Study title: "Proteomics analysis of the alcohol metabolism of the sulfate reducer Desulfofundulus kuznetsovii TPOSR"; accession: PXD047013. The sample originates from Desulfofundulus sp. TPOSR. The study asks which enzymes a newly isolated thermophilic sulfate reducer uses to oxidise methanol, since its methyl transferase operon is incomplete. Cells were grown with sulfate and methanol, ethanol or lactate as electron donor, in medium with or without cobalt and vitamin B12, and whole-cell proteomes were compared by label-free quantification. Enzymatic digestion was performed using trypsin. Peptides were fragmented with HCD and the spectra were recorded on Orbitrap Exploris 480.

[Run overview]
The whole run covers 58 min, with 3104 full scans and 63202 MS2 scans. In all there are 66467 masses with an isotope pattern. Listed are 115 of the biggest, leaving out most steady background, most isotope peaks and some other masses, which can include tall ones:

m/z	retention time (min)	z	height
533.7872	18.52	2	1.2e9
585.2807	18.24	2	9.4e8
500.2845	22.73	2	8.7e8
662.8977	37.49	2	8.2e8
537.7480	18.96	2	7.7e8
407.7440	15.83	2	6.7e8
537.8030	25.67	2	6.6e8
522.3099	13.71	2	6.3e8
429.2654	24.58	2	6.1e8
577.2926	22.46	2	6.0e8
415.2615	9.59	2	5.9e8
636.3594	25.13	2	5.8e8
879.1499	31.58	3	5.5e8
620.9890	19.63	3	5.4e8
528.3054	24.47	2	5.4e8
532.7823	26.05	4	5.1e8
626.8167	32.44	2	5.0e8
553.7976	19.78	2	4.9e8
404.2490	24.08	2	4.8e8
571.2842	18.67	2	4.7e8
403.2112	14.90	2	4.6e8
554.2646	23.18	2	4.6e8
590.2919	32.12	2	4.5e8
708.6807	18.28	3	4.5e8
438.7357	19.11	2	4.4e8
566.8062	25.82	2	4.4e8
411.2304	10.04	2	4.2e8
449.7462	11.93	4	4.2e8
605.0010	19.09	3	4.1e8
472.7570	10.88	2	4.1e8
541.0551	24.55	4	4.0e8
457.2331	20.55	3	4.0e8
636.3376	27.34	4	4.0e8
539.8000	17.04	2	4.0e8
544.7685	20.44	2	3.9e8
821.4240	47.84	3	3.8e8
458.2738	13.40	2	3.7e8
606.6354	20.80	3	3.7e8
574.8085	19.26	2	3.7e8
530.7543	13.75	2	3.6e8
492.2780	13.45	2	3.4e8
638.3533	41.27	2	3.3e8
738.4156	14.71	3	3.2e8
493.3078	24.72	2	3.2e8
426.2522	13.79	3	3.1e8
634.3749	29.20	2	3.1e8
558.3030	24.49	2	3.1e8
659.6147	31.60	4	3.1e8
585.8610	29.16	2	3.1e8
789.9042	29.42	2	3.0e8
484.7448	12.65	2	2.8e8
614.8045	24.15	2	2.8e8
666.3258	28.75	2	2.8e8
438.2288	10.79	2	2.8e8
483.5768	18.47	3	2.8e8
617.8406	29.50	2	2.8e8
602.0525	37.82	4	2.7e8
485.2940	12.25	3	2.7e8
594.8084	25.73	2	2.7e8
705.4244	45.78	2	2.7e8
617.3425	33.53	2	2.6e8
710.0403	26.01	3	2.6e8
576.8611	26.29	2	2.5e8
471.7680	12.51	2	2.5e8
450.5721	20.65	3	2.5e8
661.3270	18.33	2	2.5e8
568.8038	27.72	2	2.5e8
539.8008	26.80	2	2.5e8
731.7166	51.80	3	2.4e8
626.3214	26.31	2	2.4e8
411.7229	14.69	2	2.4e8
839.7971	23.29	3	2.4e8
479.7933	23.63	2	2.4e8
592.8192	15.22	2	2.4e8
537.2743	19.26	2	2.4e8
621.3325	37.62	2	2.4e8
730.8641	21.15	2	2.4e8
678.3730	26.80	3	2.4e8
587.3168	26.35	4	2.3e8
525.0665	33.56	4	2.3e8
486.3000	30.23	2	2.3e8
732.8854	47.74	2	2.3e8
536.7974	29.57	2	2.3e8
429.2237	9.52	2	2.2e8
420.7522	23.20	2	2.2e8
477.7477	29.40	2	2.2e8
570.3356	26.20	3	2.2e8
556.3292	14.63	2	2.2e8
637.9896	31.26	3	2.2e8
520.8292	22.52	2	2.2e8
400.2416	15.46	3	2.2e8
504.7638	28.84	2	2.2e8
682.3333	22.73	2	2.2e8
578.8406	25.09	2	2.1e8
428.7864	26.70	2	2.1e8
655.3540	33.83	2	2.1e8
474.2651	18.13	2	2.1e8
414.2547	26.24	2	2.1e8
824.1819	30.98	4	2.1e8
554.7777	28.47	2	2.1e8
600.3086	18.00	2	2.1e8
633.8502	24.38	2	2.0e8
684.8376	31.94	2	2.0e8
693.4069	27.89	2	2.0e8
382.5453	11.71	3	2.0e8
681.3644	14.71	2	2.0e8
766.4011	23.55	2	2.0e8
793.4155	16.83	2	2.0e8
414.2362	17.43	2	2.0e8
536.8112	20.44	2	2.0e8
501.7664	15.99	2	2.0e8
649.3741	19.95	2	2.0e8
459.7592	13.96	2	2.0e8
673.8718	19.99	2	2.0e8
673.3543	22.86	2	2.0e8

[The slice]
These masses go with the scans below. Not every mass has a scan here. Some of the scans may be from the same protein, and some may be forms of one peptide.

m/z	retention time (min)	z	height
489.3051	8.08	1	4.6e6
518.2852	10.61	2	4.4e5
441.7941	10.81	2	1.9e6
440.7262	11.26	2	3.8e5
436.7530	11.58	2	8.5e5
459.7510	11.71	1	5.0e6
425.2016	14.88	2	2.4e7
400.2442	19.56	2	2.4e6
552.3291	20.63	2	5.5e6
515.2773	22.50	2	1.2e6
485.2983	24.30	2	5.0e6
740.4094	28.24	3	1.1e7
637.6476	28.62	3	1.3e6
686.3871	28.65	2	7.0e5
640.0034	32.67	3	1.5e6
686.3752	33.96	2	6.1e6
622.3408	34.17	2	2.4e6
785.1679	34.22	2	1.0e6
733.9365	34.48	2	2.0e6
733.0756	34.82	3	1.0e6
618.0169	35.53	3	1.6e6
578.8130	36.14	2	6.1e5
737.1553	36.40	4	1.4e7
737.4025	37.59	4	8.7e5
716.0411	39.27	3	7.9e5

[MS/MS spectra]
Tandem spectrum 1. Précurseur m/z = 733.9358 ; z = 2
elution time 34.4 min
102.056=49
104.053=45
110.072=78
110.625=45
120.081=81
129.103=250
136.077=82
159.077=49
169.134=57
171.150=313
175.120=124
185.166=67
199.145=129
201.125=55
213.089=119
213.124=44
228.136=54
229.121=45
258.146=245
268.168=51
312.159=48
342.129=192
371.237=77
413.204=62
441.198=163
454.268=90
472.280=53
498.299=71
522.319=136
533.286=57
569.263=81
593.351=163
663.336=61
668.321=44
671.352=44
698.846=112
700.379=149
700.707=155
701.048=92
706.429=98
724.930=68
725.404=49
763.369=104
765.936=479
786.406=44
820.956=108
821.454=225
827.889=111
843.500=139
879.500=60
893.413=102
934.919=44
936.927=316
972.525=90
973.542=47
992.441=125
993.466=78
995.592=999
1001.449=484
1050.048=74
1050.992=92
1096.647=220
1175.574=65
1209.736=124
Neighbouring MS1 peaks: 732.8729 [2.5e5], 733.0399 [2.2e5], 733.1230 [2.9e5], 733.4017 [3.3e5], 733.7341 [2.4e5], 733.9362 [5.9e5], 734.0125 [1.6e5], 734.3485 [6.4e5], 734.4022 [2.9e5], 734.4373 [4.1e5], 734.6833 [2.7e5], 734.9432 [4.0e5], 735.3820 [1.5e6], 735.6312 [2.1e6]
Assignments:
y1 +R	175.120
y3 +PV	371.237
y9	995.592
y9^2	498.299
y10 +T	1096.647
y11 +L	1209.736
b2 +TG	159.077
b3 +V	258.146
b5 +LT	472.280
b5-H2O	454.268
precursor-H2O^2	724.930
imm(E)	102.056
ID: TGVLTPTAILEPVR, 90%

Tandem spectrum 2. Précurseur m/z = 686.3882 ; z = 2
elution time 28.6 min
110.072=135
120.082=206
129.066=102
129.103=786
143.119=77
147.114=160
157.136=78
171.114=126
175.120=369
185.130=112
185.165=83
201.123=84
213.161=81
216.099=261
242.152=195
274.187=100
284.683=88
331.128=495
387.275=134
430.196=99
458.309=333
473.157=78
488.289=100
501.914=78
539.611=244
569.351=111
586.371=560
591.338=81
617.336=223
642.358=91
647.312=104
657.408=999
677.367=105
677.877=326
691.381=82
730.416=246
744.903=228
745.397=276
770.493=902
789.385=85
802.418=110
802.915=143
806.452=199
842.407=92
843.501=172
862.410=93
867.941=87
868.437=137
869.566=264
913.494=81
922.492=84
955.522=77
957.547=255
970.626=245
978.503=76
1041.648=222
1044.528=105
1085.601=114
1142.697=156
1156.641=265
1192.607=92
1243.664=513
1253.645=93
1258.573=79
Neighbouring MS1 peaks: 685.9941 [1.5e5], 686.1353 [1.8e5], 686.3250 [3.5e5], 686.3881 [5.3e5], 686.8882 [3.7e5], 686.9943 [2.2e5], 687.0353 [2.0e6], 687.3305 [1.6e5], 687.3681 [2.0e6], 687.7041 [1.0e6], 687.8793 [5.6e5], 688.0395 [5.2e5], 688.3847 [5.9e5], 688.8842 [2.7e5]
Assignments:
y1 +R	175.120
y4 +AIE	488.289
y5 +E	617.336
y6 +L	730.416
y7 +L	843.501
y8 +N	957.547
y9 +Q	1085.601
y10 +A	1156.641
y11 +S	1243.664
b6	642.358
b9 +LEA	955.522
precursor-NH3^2	677.877
ID: KSAQNLLEAIER, 99%

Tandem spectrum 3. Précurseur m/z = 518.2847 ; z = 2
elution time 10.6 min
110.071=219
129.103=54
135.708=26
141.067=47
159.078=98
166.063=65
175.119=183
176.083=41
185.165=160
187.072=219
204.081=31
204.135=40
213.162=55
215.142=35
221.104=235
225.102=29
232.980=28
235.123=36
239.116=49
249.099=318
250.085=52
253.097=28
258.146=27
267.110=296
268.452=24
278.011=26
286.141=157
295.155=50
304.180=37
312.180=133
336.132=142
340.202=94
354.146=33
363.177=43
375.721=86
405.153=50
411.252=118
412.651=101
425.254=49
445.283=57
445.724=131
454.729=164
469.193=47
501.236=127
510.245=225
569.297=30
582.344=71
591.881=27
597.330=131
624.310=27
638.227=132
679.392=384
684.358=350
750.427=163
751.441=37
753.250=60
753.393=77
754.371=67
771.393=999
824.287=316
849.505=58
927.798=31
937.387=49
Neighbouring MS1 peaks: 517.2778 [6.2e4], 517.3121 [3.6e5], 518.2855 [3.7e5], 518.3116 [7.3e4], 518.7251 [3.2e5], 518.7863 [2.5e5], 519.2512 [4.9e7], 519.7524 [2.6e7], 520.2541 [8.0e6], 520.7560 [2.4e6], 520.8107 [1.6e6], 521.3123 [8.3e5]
Assignments:
y2 +GK	204.135
y4 +QL	445.283
y5 +H	582.344
y6 +P	679.392
y6^2	340.202
y7 +A	750.427
y7^2	375.721
y8 +V	849.505
y8^2	425.254
b2 +GE	187.072
b3 +V	286.141
y1-H2O	129.103
a2	159.078
a3	258.146
imm(H)	110.071
ID: GEVAPHQLGK, 99%
Likely interfering peptide: EHSSWVHR [z=2] - y1 175.119, b2 267.110, y2 312.180, b3 354.146, y3 411.252, y4 597.330, y5 684.358, y6 771.393

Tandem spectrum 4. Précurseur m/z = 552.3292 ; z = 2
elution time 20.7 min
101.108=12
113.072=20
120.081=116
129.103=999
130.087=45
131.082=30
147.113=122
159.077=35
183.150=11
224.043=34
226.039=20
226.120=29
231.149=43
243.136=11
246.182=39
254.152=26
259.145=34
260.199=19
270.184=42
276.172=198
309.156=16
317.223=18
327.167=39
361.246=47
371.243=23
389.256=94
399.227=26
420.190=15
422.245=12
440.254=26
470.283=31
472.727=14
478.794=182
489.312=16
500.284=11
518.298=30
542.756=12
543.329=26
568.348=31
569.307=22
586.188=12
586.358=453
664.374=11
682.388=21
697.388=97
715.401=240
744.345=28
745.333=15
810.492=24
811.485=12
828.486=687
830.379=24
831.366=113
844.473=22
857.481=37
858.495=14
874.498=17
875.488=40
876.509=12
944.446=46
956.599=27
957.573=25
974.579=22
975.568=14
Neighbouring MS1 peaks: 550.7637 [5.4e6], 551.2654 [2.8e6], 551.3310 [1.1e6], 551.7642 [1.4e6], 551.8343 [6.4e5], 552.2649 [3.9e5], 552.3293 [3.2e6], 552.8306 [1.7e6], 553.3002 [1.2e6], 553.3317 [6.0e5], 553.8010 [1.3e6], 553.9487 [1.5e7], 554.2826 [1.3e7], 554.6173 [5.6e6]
Assignments:
y1 +K	147.113
y2 +L	260.199
y3 +T	361.246
y5 +PQ	586.358
y6 +E	715.401
y7 +I	828.486
y8^2 +K	478.794
b2 +FK	276.172
b3 +I	389.256
b4 +E	518.298
y1-H2O	129.103
y1-NH3	130.087
y5-H2O	568.348
y6-H2O	697.388
y8-NH3^2	470.283
b2-NH3	259.145
b3-H2O	371.243
b4-H2O	500.284
precursor-H2O^2	543.329
internal-PQ	226.120
internal-IE	243.136
internal-PQT-H2O	309.156
internal-PQT	327.167
internal-PQTL	440.254
imm(K)	101.108
imm(F)	120.081
ID: FKIEPQTLK, 99%

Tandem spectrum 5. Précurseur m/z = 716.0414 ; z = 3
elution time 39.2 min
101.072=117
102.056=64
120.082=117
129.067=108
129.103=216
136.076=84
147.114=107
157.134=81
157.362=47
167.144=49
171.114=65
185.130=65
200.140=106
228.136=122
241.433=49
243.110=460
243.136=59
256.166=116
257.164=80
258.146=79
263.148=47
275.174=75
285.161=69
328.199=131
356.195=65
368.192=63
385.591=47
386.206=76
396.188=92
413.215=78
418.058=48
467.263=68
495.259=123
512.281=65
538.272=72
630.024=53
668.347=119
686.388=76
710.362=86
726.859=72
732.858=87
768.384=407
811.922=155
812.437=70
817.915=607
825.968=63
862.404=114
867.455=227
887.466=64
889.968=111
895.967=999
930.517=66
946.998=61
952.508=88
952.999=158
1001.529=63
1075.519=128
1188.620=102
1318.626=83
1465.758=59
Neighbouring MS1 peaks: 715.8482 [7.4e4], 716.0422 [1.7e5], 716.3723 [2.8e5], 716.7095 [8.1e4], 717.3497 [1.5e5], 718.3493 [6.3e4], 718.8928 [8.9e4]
Assignments: -
ID: no confident match

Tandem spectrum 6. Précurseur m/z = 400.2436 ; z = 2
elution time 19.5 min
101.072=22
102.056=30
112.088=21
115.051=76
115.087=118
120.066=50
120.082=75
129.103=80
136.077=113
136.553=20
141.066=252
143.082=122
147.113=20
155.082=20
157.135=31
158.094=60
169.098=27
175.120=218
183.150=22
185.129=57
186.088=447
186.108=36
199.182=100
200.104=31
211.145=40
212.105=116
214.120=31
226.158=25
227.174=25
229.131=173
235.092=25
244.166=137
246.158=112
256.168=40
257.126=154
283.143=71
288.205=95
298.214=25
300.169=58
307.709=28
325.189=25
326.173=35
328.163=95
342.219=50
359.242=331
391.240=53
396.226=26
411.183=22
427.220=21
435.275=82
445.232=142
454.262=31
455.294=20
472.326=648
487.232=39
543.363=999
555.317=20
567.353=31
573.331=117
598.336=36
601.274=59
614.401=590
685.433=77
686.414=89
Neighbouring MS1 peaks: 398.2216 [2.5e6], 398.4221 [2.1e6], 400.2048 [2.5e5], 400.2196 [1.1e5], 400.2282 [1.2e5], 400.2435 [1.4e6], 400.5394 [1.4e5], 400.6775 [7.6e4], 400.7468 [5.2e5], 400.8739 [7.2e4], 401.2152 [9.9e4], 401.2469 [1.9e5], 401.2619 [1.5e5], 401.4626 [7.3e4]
Assignments:
y1 +R	175.120
y2 +A	246.158
y3 +I	359.242
y4 +L	472.326
y5 +A	543.363
y6 +A	614.401
y7 +A	685.433
b2 +GG	115.051
b3 +A	186.088
b4 +A	257.126
b5 +A	328.163
y2-NH3	229.131
y3-NH3	342.219
a3	158.094
a5	300.169
precursor-H2O^2	391.240
internal-AA-CO	115.087
internal-AA	143.082
internal-AL-CO	157.135
internal-AL	185.129
internal-LI-CO	199.182
internal-GAA	200.104
internal-AAA	214.120
internal-LI	227.174
internal-AAL	256.168
internal-ALI	298.214
imm(R-NH3)	112.088
ID: GGAAALIAR, 50% or GGAAALLAR, 50%
I/L variants: identical fragment masses.

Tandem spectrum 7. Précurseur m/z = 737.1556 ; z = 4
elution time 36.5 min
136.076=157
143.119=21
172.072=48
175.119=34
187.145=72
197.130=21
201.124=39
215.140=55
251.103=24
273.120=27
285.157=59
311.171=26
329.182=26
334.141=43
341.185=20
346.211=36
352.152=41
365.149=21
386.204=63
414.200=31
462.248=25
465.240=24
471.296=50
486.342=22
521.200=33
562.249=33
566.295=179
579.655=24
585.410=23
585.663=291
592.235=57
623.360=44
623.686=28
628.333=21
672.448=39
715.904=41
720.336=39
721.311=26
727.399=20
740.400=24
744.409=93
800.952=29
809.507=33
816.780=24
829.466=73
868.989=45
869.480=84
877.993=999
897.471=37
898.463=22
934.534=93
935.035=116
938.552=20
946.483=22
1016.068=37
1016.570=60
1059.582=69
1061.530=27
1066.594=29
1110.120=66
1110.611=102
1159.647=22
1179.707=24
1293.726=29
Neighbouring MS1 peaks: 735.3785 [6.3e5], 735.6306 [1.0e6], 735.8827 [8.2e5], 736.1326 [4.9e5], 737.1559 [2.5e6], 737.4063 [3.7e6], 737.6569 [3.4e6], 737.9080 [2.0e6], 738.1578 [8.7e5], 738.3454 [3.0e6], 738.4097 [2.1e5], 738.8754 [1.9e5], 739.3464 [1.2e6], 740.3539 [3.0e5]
Assignments:
y1 +R	175.119
y4 +VLV	486.342
y5 +V	585.410
y6 +S	672.448
y7 +H	809.507
y8 +E	938.552
y9 +Q	1066.594
y10 +L	1179.707
y11 +N	1293.726
y12^2 +H	715.904
y13^2 +G	744.409
y14^2 +I	800.952
y15^2 +G	829.466
y16^2 +P	877.993
y16^3	585.663
y17^2 +I	934.534
y17^3	623.360
y18^2 +Y	1016.068
y19^2 +S	1059.582
y20^2 +T	1110.120
y20^3	740.400
y21^2 +V	1159.647
b2 +LT	215.140
b3 +N	329.182
b4 +G	386.204
b6 +IE	628.333
b7 +V	727.399
y16-H2O^2	868.989
y16-NH3^2	869.480
b2-H2O	197.130
b3-H2O	311.171
b9-H2O	897.471
b9-NH3	898.463
b10-NH3	1061.530
a2	187.145
internal-NG	172.072
internal-VT	201.124
internal-SY	251.103
internal-TNG	273.120
internal-NGI	285.157
internal-TSY-H2O	334.141
internal-TSY	352.152
internal-NGIE	414.200
internal-PGIGH	462.248
internal-TSYI	465.240
imm(Y)	136.076
y17^2 iso1	935.035
y18^2 iso1	1016.570
ID: LTNGIEVTSYIPGIGHNLQEHSVVLVR, 99%

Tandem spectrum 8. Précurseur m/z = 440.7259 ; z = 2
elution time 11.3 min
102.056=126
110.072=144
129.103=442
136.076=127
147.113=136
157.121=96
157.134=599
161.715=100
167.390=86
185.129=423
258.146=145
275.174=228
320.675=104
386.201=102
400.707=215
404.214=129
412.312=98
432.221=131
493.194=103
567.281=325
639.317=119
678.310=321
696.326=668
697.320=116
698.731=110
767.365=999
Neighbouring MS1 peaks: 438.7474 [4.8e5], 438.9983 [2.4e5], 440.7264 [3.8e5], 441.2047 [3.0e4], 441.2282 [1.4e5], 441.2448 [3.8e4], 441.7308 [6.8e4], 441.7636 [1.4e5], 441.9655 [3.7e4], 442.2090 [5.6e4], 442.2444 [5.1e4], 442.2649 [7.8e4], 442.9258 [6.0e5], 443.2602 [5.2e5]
Assignments:
y1 +K	147.113
y2 +Q	275.174
y3 +E	404.214
y4 +Y	567.281
y5 +E	696.326
y6 +A	767.365
b2 +LA	185.129
y1-H2O	129.103
y2-NH3	258.146
y3-H2O	386.201
y5-H2O	678.310
a2	157.134
precursor-NH3^2	432.221
internal-AEYE	493.194
imm(E)	102.056
imm(Y)	136.076
ID: LAEYEQK, 99%

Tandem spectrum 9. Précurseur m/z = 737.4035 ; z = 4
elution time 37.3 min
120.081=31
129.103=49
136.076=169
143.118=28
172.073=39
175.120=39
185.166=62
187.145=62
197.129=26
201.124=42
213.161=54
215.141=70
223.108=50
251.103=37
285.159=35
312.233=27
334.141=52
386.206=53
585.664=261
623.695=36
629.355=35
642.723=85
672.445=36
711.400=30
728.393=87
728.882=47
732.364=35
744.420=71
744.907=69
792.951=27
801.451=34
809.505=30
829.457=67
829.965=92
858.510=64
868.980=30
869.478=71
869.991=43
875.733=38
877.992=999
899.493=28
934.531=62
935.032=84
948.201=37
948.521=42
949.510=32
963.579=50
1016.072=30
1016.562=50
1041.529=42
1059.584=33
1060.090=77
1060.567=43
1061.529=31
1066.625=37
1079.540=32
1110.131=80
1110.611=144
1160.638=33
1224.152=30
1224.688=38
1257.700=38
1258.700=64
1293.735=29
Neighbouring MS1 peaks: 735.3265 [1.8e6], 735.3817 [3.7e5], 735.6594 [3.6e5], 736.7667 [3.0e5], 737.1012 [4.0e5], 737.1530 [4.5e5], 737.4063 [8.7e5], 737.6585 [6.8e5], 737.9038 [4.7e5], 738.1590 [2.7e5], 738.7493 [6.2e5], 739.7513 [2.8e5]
Assignments:
y1 +R	175.120
y6	672.445
y7 +H	809.505
y9 +QE	1066.625
y11 +NL	1293.735
y13^2 +GH	744.420
y15^2 +GI	829.457
y16^2 +P	877.992
y16^3	585.664
y17^2 +I	934.531
y18^2 +Y	1016.072
y19^2 +S	1059.584
y22^2 +EVT	1224.152
b2 +LT	215.141
b7	728.393
b10 +TSY	1079.540
y16-H2O^2	868.980
y16-NH3^2	869.478
b2-H2O	197.129
b10-H2O	1061.529
a2	187.145
internal-VL-CO	185.166
internal-VT	201.124
internal-VL	213.161
internal-SY-CO	223.108
internal-SY	251.103
internal-VVL	312.233
imm(Y)	136.076
y15^2 iso1	829.965
y17^2 iso1	935.032
y19^2 iso1	1060.090
ID: LTN[Deamidated]GIEVTSYIPGIGHNLQEHSVVLVR, 45% or LTNGIEVTSYIPGIGHNLQEHSVVLVR with an M+1 precursor, 5%
The 1 Da shift has two readings: isotope or deamidation.

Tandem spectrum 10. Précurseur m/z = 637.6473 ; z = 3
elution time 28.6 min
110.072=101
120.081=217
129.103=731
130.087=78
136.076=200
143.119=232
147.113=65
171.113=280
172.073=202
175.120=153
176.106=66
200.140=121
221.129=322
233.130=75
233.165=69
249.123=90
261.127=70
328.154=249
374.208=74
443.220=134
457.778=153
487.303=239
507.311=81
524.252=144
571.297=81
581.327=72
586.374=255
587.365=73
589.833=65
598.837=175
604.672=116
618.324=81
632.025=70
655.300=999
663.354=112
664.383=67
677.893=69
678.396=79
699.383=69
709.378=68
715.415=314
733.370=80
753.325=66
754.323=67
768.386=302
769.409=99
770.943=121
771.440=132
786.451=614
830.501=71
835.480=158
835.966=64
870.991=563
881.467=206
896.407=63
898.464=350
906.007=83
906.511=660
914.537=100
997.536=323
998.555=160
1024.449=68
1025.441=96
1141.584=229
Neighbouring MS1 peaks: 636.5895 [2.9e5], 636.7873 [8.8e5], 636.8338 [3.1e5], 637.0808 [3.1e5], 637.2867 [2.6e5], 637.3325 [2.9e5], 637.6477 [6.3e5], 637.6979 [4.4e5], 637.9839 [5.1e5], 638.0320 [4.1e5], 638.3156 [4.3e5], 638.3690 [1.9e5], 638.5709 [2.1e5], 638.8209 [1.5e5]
Assignments:
y1 +R	175.120
y3 +MH	443.220
y5 +PD	655.300
y5^2	328.154
y6 +L	768.386
y7 +L	881.467
y9 +PY	1141.584
y9^2	571.297
b2 +GN	172.073
b8-NH3	753.325
internal-PYL	374.208
imm(H)	110.072
imm(Y)	136.076
ID: GNLNQAGDPYLLPDMHR, 90%
Likely interfering peptide: VAAEIREEVKAEVAQLR [z=3] - b2 171.113, y4 487.303, y5 586.374, y6 715.415, y7 786.451, b8 898.464, b9 997.536

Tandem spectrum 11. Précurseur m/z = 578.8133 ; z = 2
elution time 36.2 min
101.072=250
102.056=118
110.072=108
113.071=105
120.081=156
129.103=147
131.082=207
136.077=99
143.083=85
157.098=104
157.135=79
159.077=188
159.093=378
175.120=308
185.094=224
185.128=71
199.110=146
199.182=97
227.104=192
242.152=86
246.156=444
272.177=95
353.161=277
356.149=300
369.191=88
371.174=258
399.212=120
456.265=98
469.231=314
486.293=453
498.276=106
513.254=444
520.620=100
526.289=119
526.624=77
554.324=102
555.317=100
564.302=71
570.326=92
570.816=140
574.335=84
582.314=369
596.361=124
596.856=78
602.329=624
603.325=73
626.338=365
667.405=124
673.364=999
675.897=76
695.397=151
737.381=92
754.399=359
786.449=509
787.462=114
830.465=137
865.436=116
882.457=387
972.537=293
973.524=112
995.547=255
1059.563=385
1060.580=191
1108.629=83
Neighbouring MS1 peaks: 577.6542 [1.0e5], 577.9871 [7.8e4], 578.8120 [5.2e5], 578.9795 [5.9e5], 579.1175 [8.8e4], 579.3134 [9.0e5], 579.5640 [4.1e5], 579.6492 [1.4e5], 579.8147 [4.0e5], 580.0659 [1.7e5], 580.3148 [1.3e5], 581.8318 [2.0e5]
Assignments:
y1 +R	175.120
y2 +A	246.156
y6	602.329
y7 +A	673.364
y8 +L	786.449
y9 +W	972.537
y10 +S	1059.563
b2 +PS	185.094
b3 +W	371.174
b3-H2O	353.161
a2	157.098
internal-LAG	242.152
imm(W)	159.093
ID: PSWLAGLADAR, 99%

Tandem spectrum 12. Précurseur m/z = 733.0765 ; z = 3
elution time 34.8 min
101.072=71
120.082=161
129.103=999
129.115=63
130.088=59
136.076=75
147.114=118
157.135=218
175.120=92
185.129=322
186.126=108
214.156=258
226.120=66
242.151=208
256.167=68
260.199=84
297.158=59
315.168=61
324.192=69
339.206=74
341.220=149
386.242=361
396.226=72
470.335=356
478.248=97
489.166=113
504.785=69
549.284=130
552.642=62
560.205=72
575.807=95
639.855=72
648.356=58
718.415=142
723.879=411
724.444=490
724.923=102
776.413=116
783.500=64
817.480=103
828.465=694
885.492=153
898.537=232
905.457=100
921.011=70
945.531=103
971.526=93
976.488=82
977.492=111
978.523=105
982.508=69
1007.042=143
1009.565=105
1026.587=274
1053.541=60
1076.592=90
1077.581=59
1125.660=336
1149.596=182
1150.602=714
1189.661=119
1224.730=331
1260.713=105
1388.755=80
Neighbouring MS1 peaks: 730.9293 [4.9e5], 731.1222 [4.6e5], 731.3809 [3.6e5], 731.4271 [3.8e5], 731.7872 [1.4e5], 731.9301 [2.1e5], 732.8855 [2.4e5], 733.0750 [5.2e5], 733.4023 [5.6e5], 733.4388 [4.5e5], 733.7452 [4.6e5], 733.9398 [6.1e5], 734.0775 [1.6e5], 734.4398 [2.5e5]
Assignments:
y1 +K	147.114
y7	718.415
y8 +V	817.480
y9 +Q	945.531
y10 +M	1076.592
y11 +L	1189.661
y12 +A	1260.713
y13 +Q	1388.755
y16^2 +PGL	828.465
y17^2 +N	885.492
y18^2 +A	921.011
y19^2 +T	971.526
y20^2 +A	1007.042
b2 +LA	185.129
b3 +A	256.167
y1-H2O	129.103
y1-NH3	130.088
b4-H2O	339.206
a2	157.135
internal-QVS-H2O	297.158
internal-QVS	315.168
internal-PGLQ	396.226
imm(Q)	101.072
ID: LAATANPGLQALMQVSGVKAEK, 99%

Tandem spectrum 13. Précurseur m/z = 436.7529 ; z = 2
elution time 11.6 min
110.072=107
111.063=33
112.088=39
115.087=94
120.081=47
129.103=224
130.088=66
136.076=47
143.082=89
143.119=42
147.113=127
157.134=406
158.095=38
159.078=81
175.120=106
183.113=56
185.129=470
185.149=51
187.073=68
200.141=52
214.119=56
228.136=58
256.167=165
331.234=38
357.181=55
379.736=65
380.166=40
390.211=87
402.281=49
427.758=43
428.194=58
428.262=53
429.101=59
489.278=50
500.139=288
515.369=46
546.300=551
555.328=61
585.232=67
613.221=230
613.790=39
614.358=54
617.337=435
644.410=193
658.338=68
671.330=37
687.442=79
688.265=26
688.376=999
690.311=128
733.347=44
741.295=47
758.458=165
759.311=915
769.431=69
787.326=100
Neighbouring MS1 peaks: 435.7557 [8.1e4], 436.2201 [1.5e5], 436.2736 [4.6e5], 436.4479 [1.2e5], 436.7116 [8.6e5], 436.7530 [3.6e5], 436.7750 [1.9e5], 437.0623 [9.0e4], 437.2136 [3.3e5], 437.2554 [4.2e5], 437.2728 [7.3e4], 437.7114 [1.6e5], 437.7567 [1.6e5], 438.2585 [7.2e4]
Assignments:
y1 +R	175.120
y3 +NT	390.211
y4 +V	489.278
y5 +G	546.300
y6 +A	617.337
y7 +A	688.376
b2 +LA	185.129
b3 +A	256.167
y1-NH3	158.095
a2	157.134
internal-AA-CO	115.087
internal-AA	143.082
internal-VN	214.119
internal-AGV	228.136
imm(R-NH3)	112.088
ID: LAAAGVNTR, 99%

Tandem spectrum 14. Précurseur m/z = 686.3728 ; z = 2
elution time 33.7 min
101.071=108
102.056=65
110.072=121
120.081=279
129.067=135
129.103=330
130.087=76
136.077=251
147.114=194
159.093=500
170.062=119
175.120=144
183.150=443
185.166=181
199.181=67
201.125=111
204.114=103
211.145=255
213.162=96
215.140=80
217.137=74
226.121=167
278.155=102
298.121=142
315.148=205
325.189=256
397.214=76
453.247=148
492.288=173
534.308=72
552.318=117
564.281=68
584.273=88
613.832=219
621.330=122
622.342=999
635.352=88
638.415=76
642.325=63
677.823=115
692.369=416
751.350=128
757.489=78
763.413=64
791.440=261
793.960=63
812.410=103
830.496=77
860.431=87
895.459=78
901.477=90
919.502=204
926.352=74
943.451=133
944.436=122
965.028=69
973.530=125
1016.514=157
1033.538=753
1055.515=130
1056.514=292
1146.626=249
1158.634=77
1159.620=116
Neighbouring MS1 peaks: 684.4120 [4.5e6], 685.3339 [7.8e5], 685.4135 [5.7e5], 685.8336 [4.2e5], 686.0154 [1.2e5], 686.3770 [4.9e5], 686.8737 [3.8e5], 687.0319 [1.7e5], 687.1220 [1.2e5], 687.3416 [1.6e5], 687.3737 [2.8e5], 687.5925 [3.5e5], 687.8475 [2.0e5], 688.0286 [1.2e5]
Assignments:
y1 +K	147.114
y2 +M	278.155
y4 +TL	492.288
y5 +E	621.330
y6 +A	692.369
y7 +V	791.440
y8 +Q	919.502
y9 +N	1033.538
y10 +L	1146.626
y11^2 +P	622.342
b2 +GA	129.067
b3 +P	226.121
b5 +LN	453.247
y1-H2O	129.103
y1-NH3	130.087
y8-H2O	901.477
y9-NH3	1016.514
y11-NH3^2	613.832
b6-NH3	564.281
a2	101.071
internal-PL-CO	183.150
internal-PL	211.145
internal-TL	215.140
internal-PLN	325.189
internal-PLNQV	552.318
imm(E)	102.056
ID: GAPLNQVAETLMK, 99%

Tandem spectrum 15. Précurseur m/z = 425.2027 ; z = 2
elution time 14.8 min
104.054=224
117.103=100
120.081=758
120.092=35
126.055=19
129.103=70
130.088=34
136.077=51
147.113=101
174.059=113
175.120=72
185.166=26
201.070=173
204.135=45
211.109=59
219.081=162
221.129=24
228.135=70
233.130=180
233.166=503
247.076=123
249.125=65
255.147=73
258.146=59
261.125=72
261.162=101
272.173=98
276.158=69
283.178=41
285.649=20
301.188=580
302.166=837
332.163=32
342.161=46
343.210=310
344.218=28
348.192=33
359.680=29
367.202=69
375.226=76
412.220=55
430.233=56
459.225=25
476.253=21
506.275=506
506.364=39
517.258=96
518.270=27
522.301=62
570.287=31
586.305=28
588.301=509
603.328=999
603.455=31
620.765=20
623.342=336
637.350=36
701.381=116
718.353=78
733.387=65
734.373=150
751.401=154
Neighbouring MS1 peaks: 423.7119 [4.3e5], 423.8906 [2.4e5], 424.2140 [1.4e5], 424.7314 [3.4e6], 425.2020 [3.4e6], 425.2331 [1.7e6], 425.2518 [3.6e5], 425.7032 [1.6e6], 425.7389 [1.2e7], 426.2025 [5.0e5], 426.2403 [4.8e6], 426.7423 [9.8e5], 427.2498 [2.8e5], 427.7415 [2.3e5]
Assignments:
y1 +R	175.120
y2 +P	272.173
y3 +A	343.210
y4 +Y	506.275
y5 +P	603.328
y5^2	302.166
y6 +D	718.353
y6^2	359.680
b2 +MD	247.076
y2-NH3	255.147
y5-NH3	586.305
a2	219.081
internal-PYA	332.163
imm(M)	104.054
imm(Y)	136.077
ID: MDPYAPR, 95%
Likely interfering peptide: VQTFVEK [z=2] - y1 147.113, b2 228.135, y2 276.158, y3 375.226, b4 476.253, y5 623.342, y6 751.401

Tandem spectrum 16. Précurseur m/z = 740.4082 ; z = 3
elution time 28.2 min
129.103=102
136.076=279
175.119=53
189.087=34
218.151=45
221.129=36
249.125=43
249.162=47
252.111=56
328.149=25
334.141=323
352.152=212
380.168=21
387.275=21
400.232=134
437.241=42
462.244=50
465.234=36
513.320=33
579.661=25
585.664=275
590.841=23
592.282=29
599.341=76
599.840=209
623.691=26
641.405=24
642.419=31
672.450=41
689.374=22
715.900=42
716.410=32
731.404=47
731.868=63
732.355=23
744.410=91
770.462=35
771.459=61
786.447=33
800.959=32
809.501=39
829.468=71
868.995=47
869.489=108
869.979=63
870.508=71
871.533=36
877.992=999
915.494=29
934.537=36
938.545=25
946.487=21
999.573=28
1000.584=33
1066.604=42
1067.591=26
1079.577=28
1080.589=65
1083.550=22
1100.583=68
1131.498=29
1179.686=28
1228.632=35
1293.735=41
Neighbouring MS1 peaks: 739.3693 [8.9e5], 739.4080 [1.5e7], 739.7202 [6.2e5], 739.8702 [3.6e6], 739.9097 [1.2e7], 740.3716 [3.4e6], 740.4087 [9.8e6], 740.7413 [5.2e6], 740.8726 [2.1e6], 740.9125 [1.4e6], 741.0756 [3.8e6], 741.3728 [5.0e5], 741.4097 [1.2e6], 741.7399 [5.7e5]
Compared with scan 7, this peptide measures about 726.39 Da lighter. The peaks in common include scan 7's y10, y11, y12^2, y13^2, y14^2, y15^2, y16^2 and y17^2.
Assignments:
y1 +R	175.119
y3 +LV	387.275
y6 +SVV	672.450
y7 +H	809.501
y8 +E	938.545
y9 +Q	1066.604
y10 +L	1179.686
y11 +N	1293.735
y12^2 +H	715.900
y13^2 +G	744.410
y14^2 +I	800.959
y15^2 +G	829.468
y16^2 +P	877.992
y17^2 +I	934.537
b2 +TS	189.087
b3 +Y	352.152
b4 +I	465.234
y16-H2O^2	868.995
b3-H2O	334.141
a4	437.241
internal-HN	252.111
internal-PGIGH	462.244
imm(Y)	136.076
ID: TSYIPGIGHNLQEHSVVLVR, 99%

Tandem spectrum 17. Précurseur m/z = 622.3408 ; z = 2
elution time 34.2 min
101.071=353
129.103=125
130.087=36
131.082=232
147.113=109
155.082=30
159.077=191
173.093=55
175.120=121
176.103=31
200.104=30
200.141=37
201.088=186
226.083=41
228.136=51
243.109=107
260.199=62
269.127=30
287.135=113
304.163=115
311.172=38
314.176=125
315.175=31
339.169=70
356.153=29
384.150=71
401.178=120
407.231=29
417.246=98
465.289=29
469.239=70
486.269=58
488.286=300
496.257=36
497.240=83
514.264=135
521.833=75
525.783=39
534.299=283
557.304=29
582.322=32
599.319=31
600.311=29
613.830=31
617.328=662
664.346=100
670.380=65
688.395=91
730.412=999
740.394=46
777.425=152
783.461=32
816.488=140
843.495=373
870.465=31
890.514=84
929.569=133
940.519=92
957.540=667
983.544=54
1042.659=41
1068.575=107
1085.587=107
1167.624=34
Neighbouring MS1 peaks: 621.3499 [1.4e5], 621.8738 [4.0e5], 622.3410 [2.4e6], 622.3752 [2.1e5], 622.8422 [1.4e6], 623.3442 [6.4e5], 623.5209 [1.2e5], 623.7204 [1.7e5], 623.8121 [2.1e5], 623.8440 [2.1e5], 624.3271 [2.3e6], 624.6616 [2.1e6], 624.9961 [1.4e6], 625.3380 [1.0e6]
Against scan 2, this peptide measures about 128.09 Da lighter. Shared peaks include that scan's y1, y4, y5, y6, y7, y8 and y9. Shifted by that mass: that scan's b6 to 514.264 (b5 here).
Assignments:
y1 +R	175.120
y2 +E	304.163
y3 +I	417.246
y4 +A	488.286
y5 +E	617.328
y6 +L	730.412
y7 +L	843.495
y8 +N	957.540
y9 +Q	1085.587
b2 +SA	159.077
b3 +Q	287.135
b4 +N	401.178
b5 +L	514.264
b9	940.519
y5-H2O	599.319
y9-NH3	1068.575
y9-H2O^2	534.299
b3-H2O	269.127
b4-NH3	384.150
b5-H2O	496.257
b5-NH3	497.240
a2	131.082
a5	486.269
precursor-NH3^2	613.830
internal-EA-CO	173.093
internal-AQ	200.104
internal-NL-CO	200.141
internal-EA	201.088
internal-NL	228.136
internal-QN	243.109
imm(Q)	101.071
ID: SAQNLLEAIER, 99%

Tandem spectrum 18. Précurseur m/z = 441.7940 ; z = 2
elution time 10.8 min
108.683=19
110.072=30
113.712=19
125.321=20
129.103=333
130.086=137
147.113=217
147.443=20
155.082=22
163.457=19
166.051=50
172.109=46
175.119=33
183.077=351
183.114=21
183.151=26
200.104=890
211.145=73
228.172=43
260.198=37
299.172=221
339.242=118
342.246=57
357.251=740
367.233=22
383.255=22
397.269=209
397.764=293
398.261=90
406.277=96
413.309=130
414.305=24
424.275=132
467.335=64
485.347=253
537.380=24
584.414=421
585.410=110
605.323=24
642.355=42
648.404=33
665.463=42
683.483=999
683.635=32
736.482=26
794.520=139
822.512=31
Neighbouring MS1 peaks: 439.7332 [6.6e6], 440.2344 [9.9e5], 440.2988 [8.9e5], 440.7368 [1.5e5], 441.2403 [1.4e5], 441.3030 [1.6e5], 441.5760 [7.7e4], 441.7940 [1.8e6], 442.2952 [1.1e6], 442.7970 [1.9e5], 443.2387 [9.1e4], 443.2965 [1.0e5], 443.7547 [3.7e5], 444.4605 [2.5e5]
Assignments:
y1 +K	147.113
y2 +L	260.198
y3 +P	357.251
y4 +K	485.347
y5 +V	584.414
y6 +V	683.483
y6^2	342.246
y7^2 +Q	406.277
b2 +AQ	200.104
b3 +V	299.172
y1-H2O	129.103
y1-NH3	130.086
y3-H2O	339.242
y4-H2O	467.335
y7-NH3	794.520
y7-NH3^2	397.764
b2-NH3	183.077
a2	172.109
internal-PL-CO	183.151
internal-PL	211.145
internal-VK	228.172
ID: AQVVKPLK, 99%

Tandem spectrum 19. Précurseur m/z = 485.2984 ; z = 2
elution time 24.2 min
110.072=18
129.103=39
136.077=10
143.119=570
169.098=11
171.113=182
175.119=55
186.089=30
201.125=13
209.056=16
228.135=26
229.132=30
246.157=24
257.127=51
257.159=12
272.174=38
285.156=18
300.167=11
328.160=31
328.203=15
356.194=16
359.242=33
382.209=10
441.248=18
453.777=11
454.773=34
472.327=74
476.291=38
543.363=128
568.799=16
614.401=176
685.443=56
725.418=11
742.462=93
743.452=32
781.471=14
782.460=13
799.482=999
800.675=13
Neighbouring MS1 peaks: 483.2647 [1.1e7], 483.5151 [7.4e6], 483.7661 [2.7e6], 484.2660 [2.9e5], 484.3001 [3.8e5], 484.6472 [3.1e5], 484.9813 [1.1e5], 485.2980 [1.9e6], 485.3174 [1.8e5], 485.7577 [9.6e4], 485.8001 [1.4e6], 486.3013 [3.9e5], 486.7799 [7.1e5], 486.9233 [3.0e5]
Assignments:
y1 +R	175.119
y2 +A	246.157
y3 +I	359.242
y4 +L	472.327
y5 +A	543.363
y6 +A	614.401
y7 +A	685.443
y8 +G	742.462
y9 +G	799.482
b2 +AV	171.113
b3 +G	228.135
b4 +G	285.156
b5 +A	356.194
y2-NH3	229.132
y9-NH3	782.460
a2	143.119
a4	257.159
precursor-H2O^2	476.291
internal-GGA	186.089
internal-GGAA	257.127
ID: AVGGAAALIAR, 50% or AVGGAAALLAR, 50%
I/L variants: identical fragment masses.

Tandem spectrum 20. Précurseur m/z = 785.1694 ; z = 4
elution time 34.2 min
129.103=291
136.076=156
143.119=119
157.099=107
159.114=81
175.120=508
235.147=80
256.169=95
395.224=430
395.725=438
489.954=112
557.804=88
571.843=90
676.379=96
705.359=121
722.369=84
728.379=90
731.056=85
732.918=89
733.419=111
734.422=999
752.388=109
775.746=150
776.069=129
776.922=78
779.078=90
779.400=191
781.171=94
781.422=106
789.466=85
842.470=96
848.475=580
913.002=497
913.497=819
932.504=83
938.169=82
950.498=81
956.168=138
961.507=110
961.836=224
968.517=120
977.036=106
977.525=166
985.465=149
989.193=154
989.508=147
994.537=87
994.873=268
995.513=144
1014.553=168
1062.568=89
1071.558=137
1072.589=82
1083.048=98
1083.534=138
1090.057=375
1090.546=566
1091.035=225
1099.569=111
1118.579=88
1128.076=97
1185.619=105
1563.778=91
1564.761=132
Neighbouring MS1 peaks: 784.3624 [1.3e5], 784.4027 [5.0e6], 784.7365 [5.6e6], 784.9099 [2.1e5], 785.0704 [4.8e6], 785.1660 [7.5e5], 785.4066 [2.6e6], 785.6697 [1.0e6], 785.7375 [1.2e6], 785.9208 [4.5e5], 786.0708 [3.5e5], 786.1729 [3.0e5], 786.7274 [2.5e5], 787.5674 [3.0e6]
Assignments: -
ID: unassigned

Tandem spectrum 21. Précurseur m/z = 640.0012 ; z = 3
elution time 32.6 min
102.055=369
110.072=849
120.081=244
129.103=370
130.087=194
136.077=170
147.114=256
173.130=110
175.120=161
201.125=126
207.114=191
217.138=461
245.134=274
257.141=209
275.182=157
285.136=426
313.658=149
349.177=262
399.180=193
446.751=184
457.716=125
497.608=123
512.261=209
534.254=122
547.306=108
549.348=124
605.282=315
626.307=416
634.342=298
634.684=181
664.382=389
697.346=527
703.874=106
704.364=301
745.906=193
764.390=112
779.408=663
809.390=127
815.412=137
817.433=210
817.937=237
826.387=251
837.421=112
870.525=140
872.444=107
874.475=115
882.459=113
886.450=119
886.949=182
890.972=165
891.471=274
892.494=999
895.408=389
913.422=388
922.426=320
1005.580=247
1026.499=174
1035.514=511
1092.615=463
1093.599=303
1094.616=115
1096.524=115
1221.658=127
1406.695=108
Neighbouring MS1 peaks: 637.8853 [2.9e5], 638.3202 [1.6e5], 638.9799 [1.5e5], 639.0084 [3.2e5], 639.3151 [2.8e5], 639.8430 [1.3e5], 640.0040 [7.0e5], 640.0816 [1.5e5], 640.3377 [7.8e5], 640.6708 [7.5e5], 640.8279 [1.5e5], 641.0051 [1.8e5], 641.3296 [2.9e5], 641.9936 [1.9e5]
Assignments:
y1 +K	147.114
y4 +RFV	549.348
y4^2	275.182
y5 +D	664.382
y6 +D	779.408
y7 +L	892.494
y7^2	446.751
y8 +I	1005.580
y9 +S	1092.615
y10 +E	1221.658
y12^2 +NA	703.874
y14^2 +NL	817.433
y15^2 +F	890.972
b2 +HF	285.136
b3 +N	399.180
b4 +L	512.261
b5 +N	626.307
b5^2	313.658
b6 +A	697.346
b6^2	349.177
b7 +E	826.387
b8 +S	913.422
b9 +I	1026.499
b15^2	886.450
y1-H2O	129.103
y1-NH3	130.087
y7-H2O	874.475
y15-NH3^2	882.459
b8-H2O	895.408
a2	257.141
internal-SI-CO	173.130
internal-SI	201.125
imm(E)	102.055
imm(H)	110.072
imm(F)	120.081
y14^2 iso1	817.937
b15^2 iso1	886.949
y15^2 iso1	891.471
ID: HFNLNAESILDDRFVK, 99%

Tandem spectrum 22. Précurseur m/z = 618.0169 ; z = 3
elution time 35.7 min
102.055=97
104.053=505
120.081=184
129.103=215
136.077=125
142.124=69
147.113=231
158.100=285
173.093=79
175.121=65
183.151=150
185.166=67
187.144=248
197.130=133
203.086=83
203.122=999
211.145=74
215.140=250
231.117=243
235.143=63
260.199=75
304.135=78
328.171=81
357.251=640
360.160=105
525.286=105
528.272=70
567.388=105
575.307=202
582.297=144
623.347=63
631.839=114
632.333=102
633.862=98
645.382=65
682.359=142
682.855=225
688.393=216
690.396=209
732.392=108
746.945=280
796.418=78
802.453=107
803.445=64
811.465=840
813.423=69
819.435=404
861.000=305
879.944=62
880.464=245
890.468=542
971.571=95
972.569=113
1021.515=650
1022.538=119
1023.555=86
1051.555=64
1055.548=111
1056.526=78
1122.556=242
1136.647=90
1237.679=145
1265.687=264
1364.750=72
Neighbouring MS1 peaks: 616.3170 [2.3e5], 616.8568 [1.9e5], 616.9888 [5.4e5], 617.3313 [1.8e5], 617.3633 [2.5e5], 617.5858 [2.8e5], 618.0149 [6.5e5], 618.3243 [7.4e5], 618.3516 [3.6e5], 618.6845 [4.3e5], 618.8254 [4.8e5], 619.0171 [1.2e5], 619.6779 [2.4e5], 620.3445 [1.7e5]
Assignments:
y1 +K	147.113
y2 +I	260.199
y3 +P	357.251
y5 +PI	567.388
y11^2	633.862
y12^2 +L	690.396
y13^2 +L	746.945
y14^2 +E	811.465
y15^2 +V	861.000
b2 +MV	231.117
b3 +E	360.160
y1-H2O	129.103
y14-H2O^2	802.453
b12-H2O^2	682.855
a2	203.122
internal-LP-CO	183.151
internal-LP	211.145
imm(E)	102.055
imm(M)	104.053
ID: MVELLDRGEELPIPIK, 99%
Likely interfering peptide: ITMAMLADIEK [z=2] - b2 215.140, y5 575.307, y6 688.393, y7 819.435, y8 890.468, y9 1021.515, y10 1122.556

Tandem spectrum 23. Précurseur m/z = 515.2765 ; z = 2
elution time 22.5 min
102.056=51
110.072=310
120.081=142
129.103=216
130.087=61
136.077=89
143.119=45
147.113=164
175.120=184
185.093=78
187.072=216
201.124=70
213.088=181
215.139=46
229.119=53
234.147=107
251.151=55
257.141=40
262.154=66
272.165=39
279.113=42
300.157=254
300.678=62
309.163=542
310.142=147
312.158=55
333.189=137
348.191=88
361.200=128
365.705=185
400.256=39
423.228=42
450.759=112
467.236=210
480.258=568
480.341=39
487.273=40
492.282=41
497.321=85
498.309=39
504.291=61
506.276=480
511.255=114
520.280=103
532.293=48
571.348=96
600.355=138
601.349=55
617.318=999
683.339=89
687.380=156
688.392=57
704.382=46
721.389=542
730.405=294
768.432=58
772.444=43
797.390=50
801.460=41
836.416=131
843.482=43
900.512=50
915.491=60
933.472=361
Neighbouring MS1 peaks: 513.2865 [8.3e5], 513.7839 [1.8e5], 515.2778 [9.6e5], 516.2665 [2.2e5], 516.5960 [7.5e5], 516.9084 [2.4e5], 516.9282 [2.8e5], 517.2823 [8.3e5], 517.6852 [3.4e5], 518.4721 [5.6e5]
Assignments:
y1 +R	175.120
y2 +S	262.154
y3 +A	333.189
y4 +F	480.258
y5 +H	617.318
y5^2	309.163
y6 +I	730.405
y6^2	365.705
y7 +L	843.482
y8 +G	900.512
y8^2	450.759
b2 +EG	187.072
b3 +L	300.157
b5-H2O	532.293
a1	102.056
a3	272.165
precursor-H2O^2	506.276
internal-IH	251.151
imm(H)	110.072
imm(F)	120.081
ID: EGLIHFASR, 90%

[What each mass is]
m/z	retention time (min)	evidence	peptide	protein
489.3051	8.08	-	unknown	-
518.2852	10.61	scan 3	GEVAPHQLGK	Glutamate synthase (NADPH) GltB3 subunit (A0A1M6JL54)
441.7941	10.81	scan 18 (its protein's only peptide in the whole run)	AQVVKPLK	Heterodisulfide reductase subunit B (A0A1M6DIG8) (rests on one peptide)
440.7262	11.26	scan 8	LAEYEQK	Single-stranded-DNA-specific exonuclease RecJ (A0A1M6LXP3)
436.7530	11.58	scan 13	LAAAGVNTR	ligA
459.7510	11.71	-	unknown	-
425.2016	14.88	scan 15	MDPYAPR	Fumarate hydratase subunit beta (A0A1M6BK65)
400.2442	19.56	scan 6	GGAAALIAR (I or L uncertain)	Fumarate hydratase subunit beta (A0A1M6BK65)
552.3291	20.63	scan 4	FKIEPQTLK	tRNA nucleotidyltransferase (CCA-adding enzyme) (A0A1M6HEQ0)
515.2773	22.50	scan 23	EGLIHFASR	ligA
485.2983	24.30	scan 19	AVGGAAALIAR (I or L uncertain)	Fumarate hydratase subunit beta (A0A1M6BK65)
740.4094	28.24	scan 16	TSYIPGIGHNLQEHSVVLVR	rpsL
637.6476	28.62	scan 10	GNLNQAGDPYLLPDMHR	Single-stranded-DNA-specific exonuclease RecJ (A0A1M6LXP3)
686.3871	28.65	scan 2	KSAQNLLEAIER	ligA
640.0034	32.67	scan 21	HFNLNAESILDDRFVK	Glutamate synthase (NADPH) GltB3 subunit (A0A1M6JL54)
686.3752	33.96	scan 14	GAPLNQVAETLMK	tRNA nucleotidyltransferase (CCA-adding enzyme) (A0A1M6HEQ0)
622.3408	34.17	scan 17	SAQNLLEAIER	ligA
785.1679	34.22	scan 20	unknown	-
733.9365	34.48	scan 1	TGVLTPTAILEPVR	ligA
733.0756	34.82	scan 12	LAATANPGLQALMQVSGVKAEK	Single-stranded-DNA-specific exonuclease RecJ (A0A1M6LXP3)
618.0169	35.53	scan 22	MVELLDRGEELPIPIK	Fumarate hydratase subunit beta (A0A1M6BK65)
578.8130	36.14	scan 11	PSWLAGLADAR	Single-stranded-DNA-specific exonuclease RecJ (A0A1M6LXP3)
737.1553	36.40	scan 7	LTNGIEVTSYIPGIGHNLQEHSVVLVR	rpsL
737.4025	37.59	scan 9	LTN[Deamidated]GIEVTSYIPGIGHNLQEHSVVLVR (only a guess)	rpsL, if the peptide is right
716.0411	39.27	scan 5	unknown	-

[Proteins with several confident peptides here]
- Scans 1, 2, 13, 17 and 23: 5 peptides of DNA ligase (ligA, A0A1M6IUE0, Desulfofundulus thermosubterraneus). These scans cover residues 334-347, 437-445, 490-501 and 575-583 of its 668 residues.
- Scans 3 and 21: 2 peptides of Glutamate synthase (NADPH) GltB3 subunit (SAMN02745219_02640, A0A1M6JL54, Desulfofundulus thermosubterraneus). These scans cover residues 219-228 and 253-268 of its 283 residues.
- Scans 4 and 14: 2 peptides of tRNA nucleotidyltransferase (CCA-adding enzyme) (SAMN02745219_01993, A0A1M6HEQ0, Desulfofundulus thermosubterraneus). These scans cover residues 286-298 and 631-639 of its 878 residues.
- Scans 6, 15, 19 and 22: 4 peptides of Fumarate hydratase subunit beta (SAMN02745219_00423, A0A1M6BK65, Desulfofundulus thermosubterraneus). These scans cover residues 41-56, 85-91 and 124-134 of its 184 residues.
- Scans 7 and 16: 2 peptides of Small ribosomal subunit protein uS12 (rpsL, A0A1M6LZD3, Desulfofundulus thermosubterraneus). These scans cover residues 57-83 of its 124 residues. Scan 9 may belong here too.
- Scans 8, 10, 11 and 12: 4 peptides of Single-stranded-DNA-specific exonuclease RecJ (SAMN02745219_03269, A0A1M6LXP3, Desulfofundulus thermosubterraneus). These scans cover residues 54-70, 257-278, 622-628 and 690-700 of its 960 residues.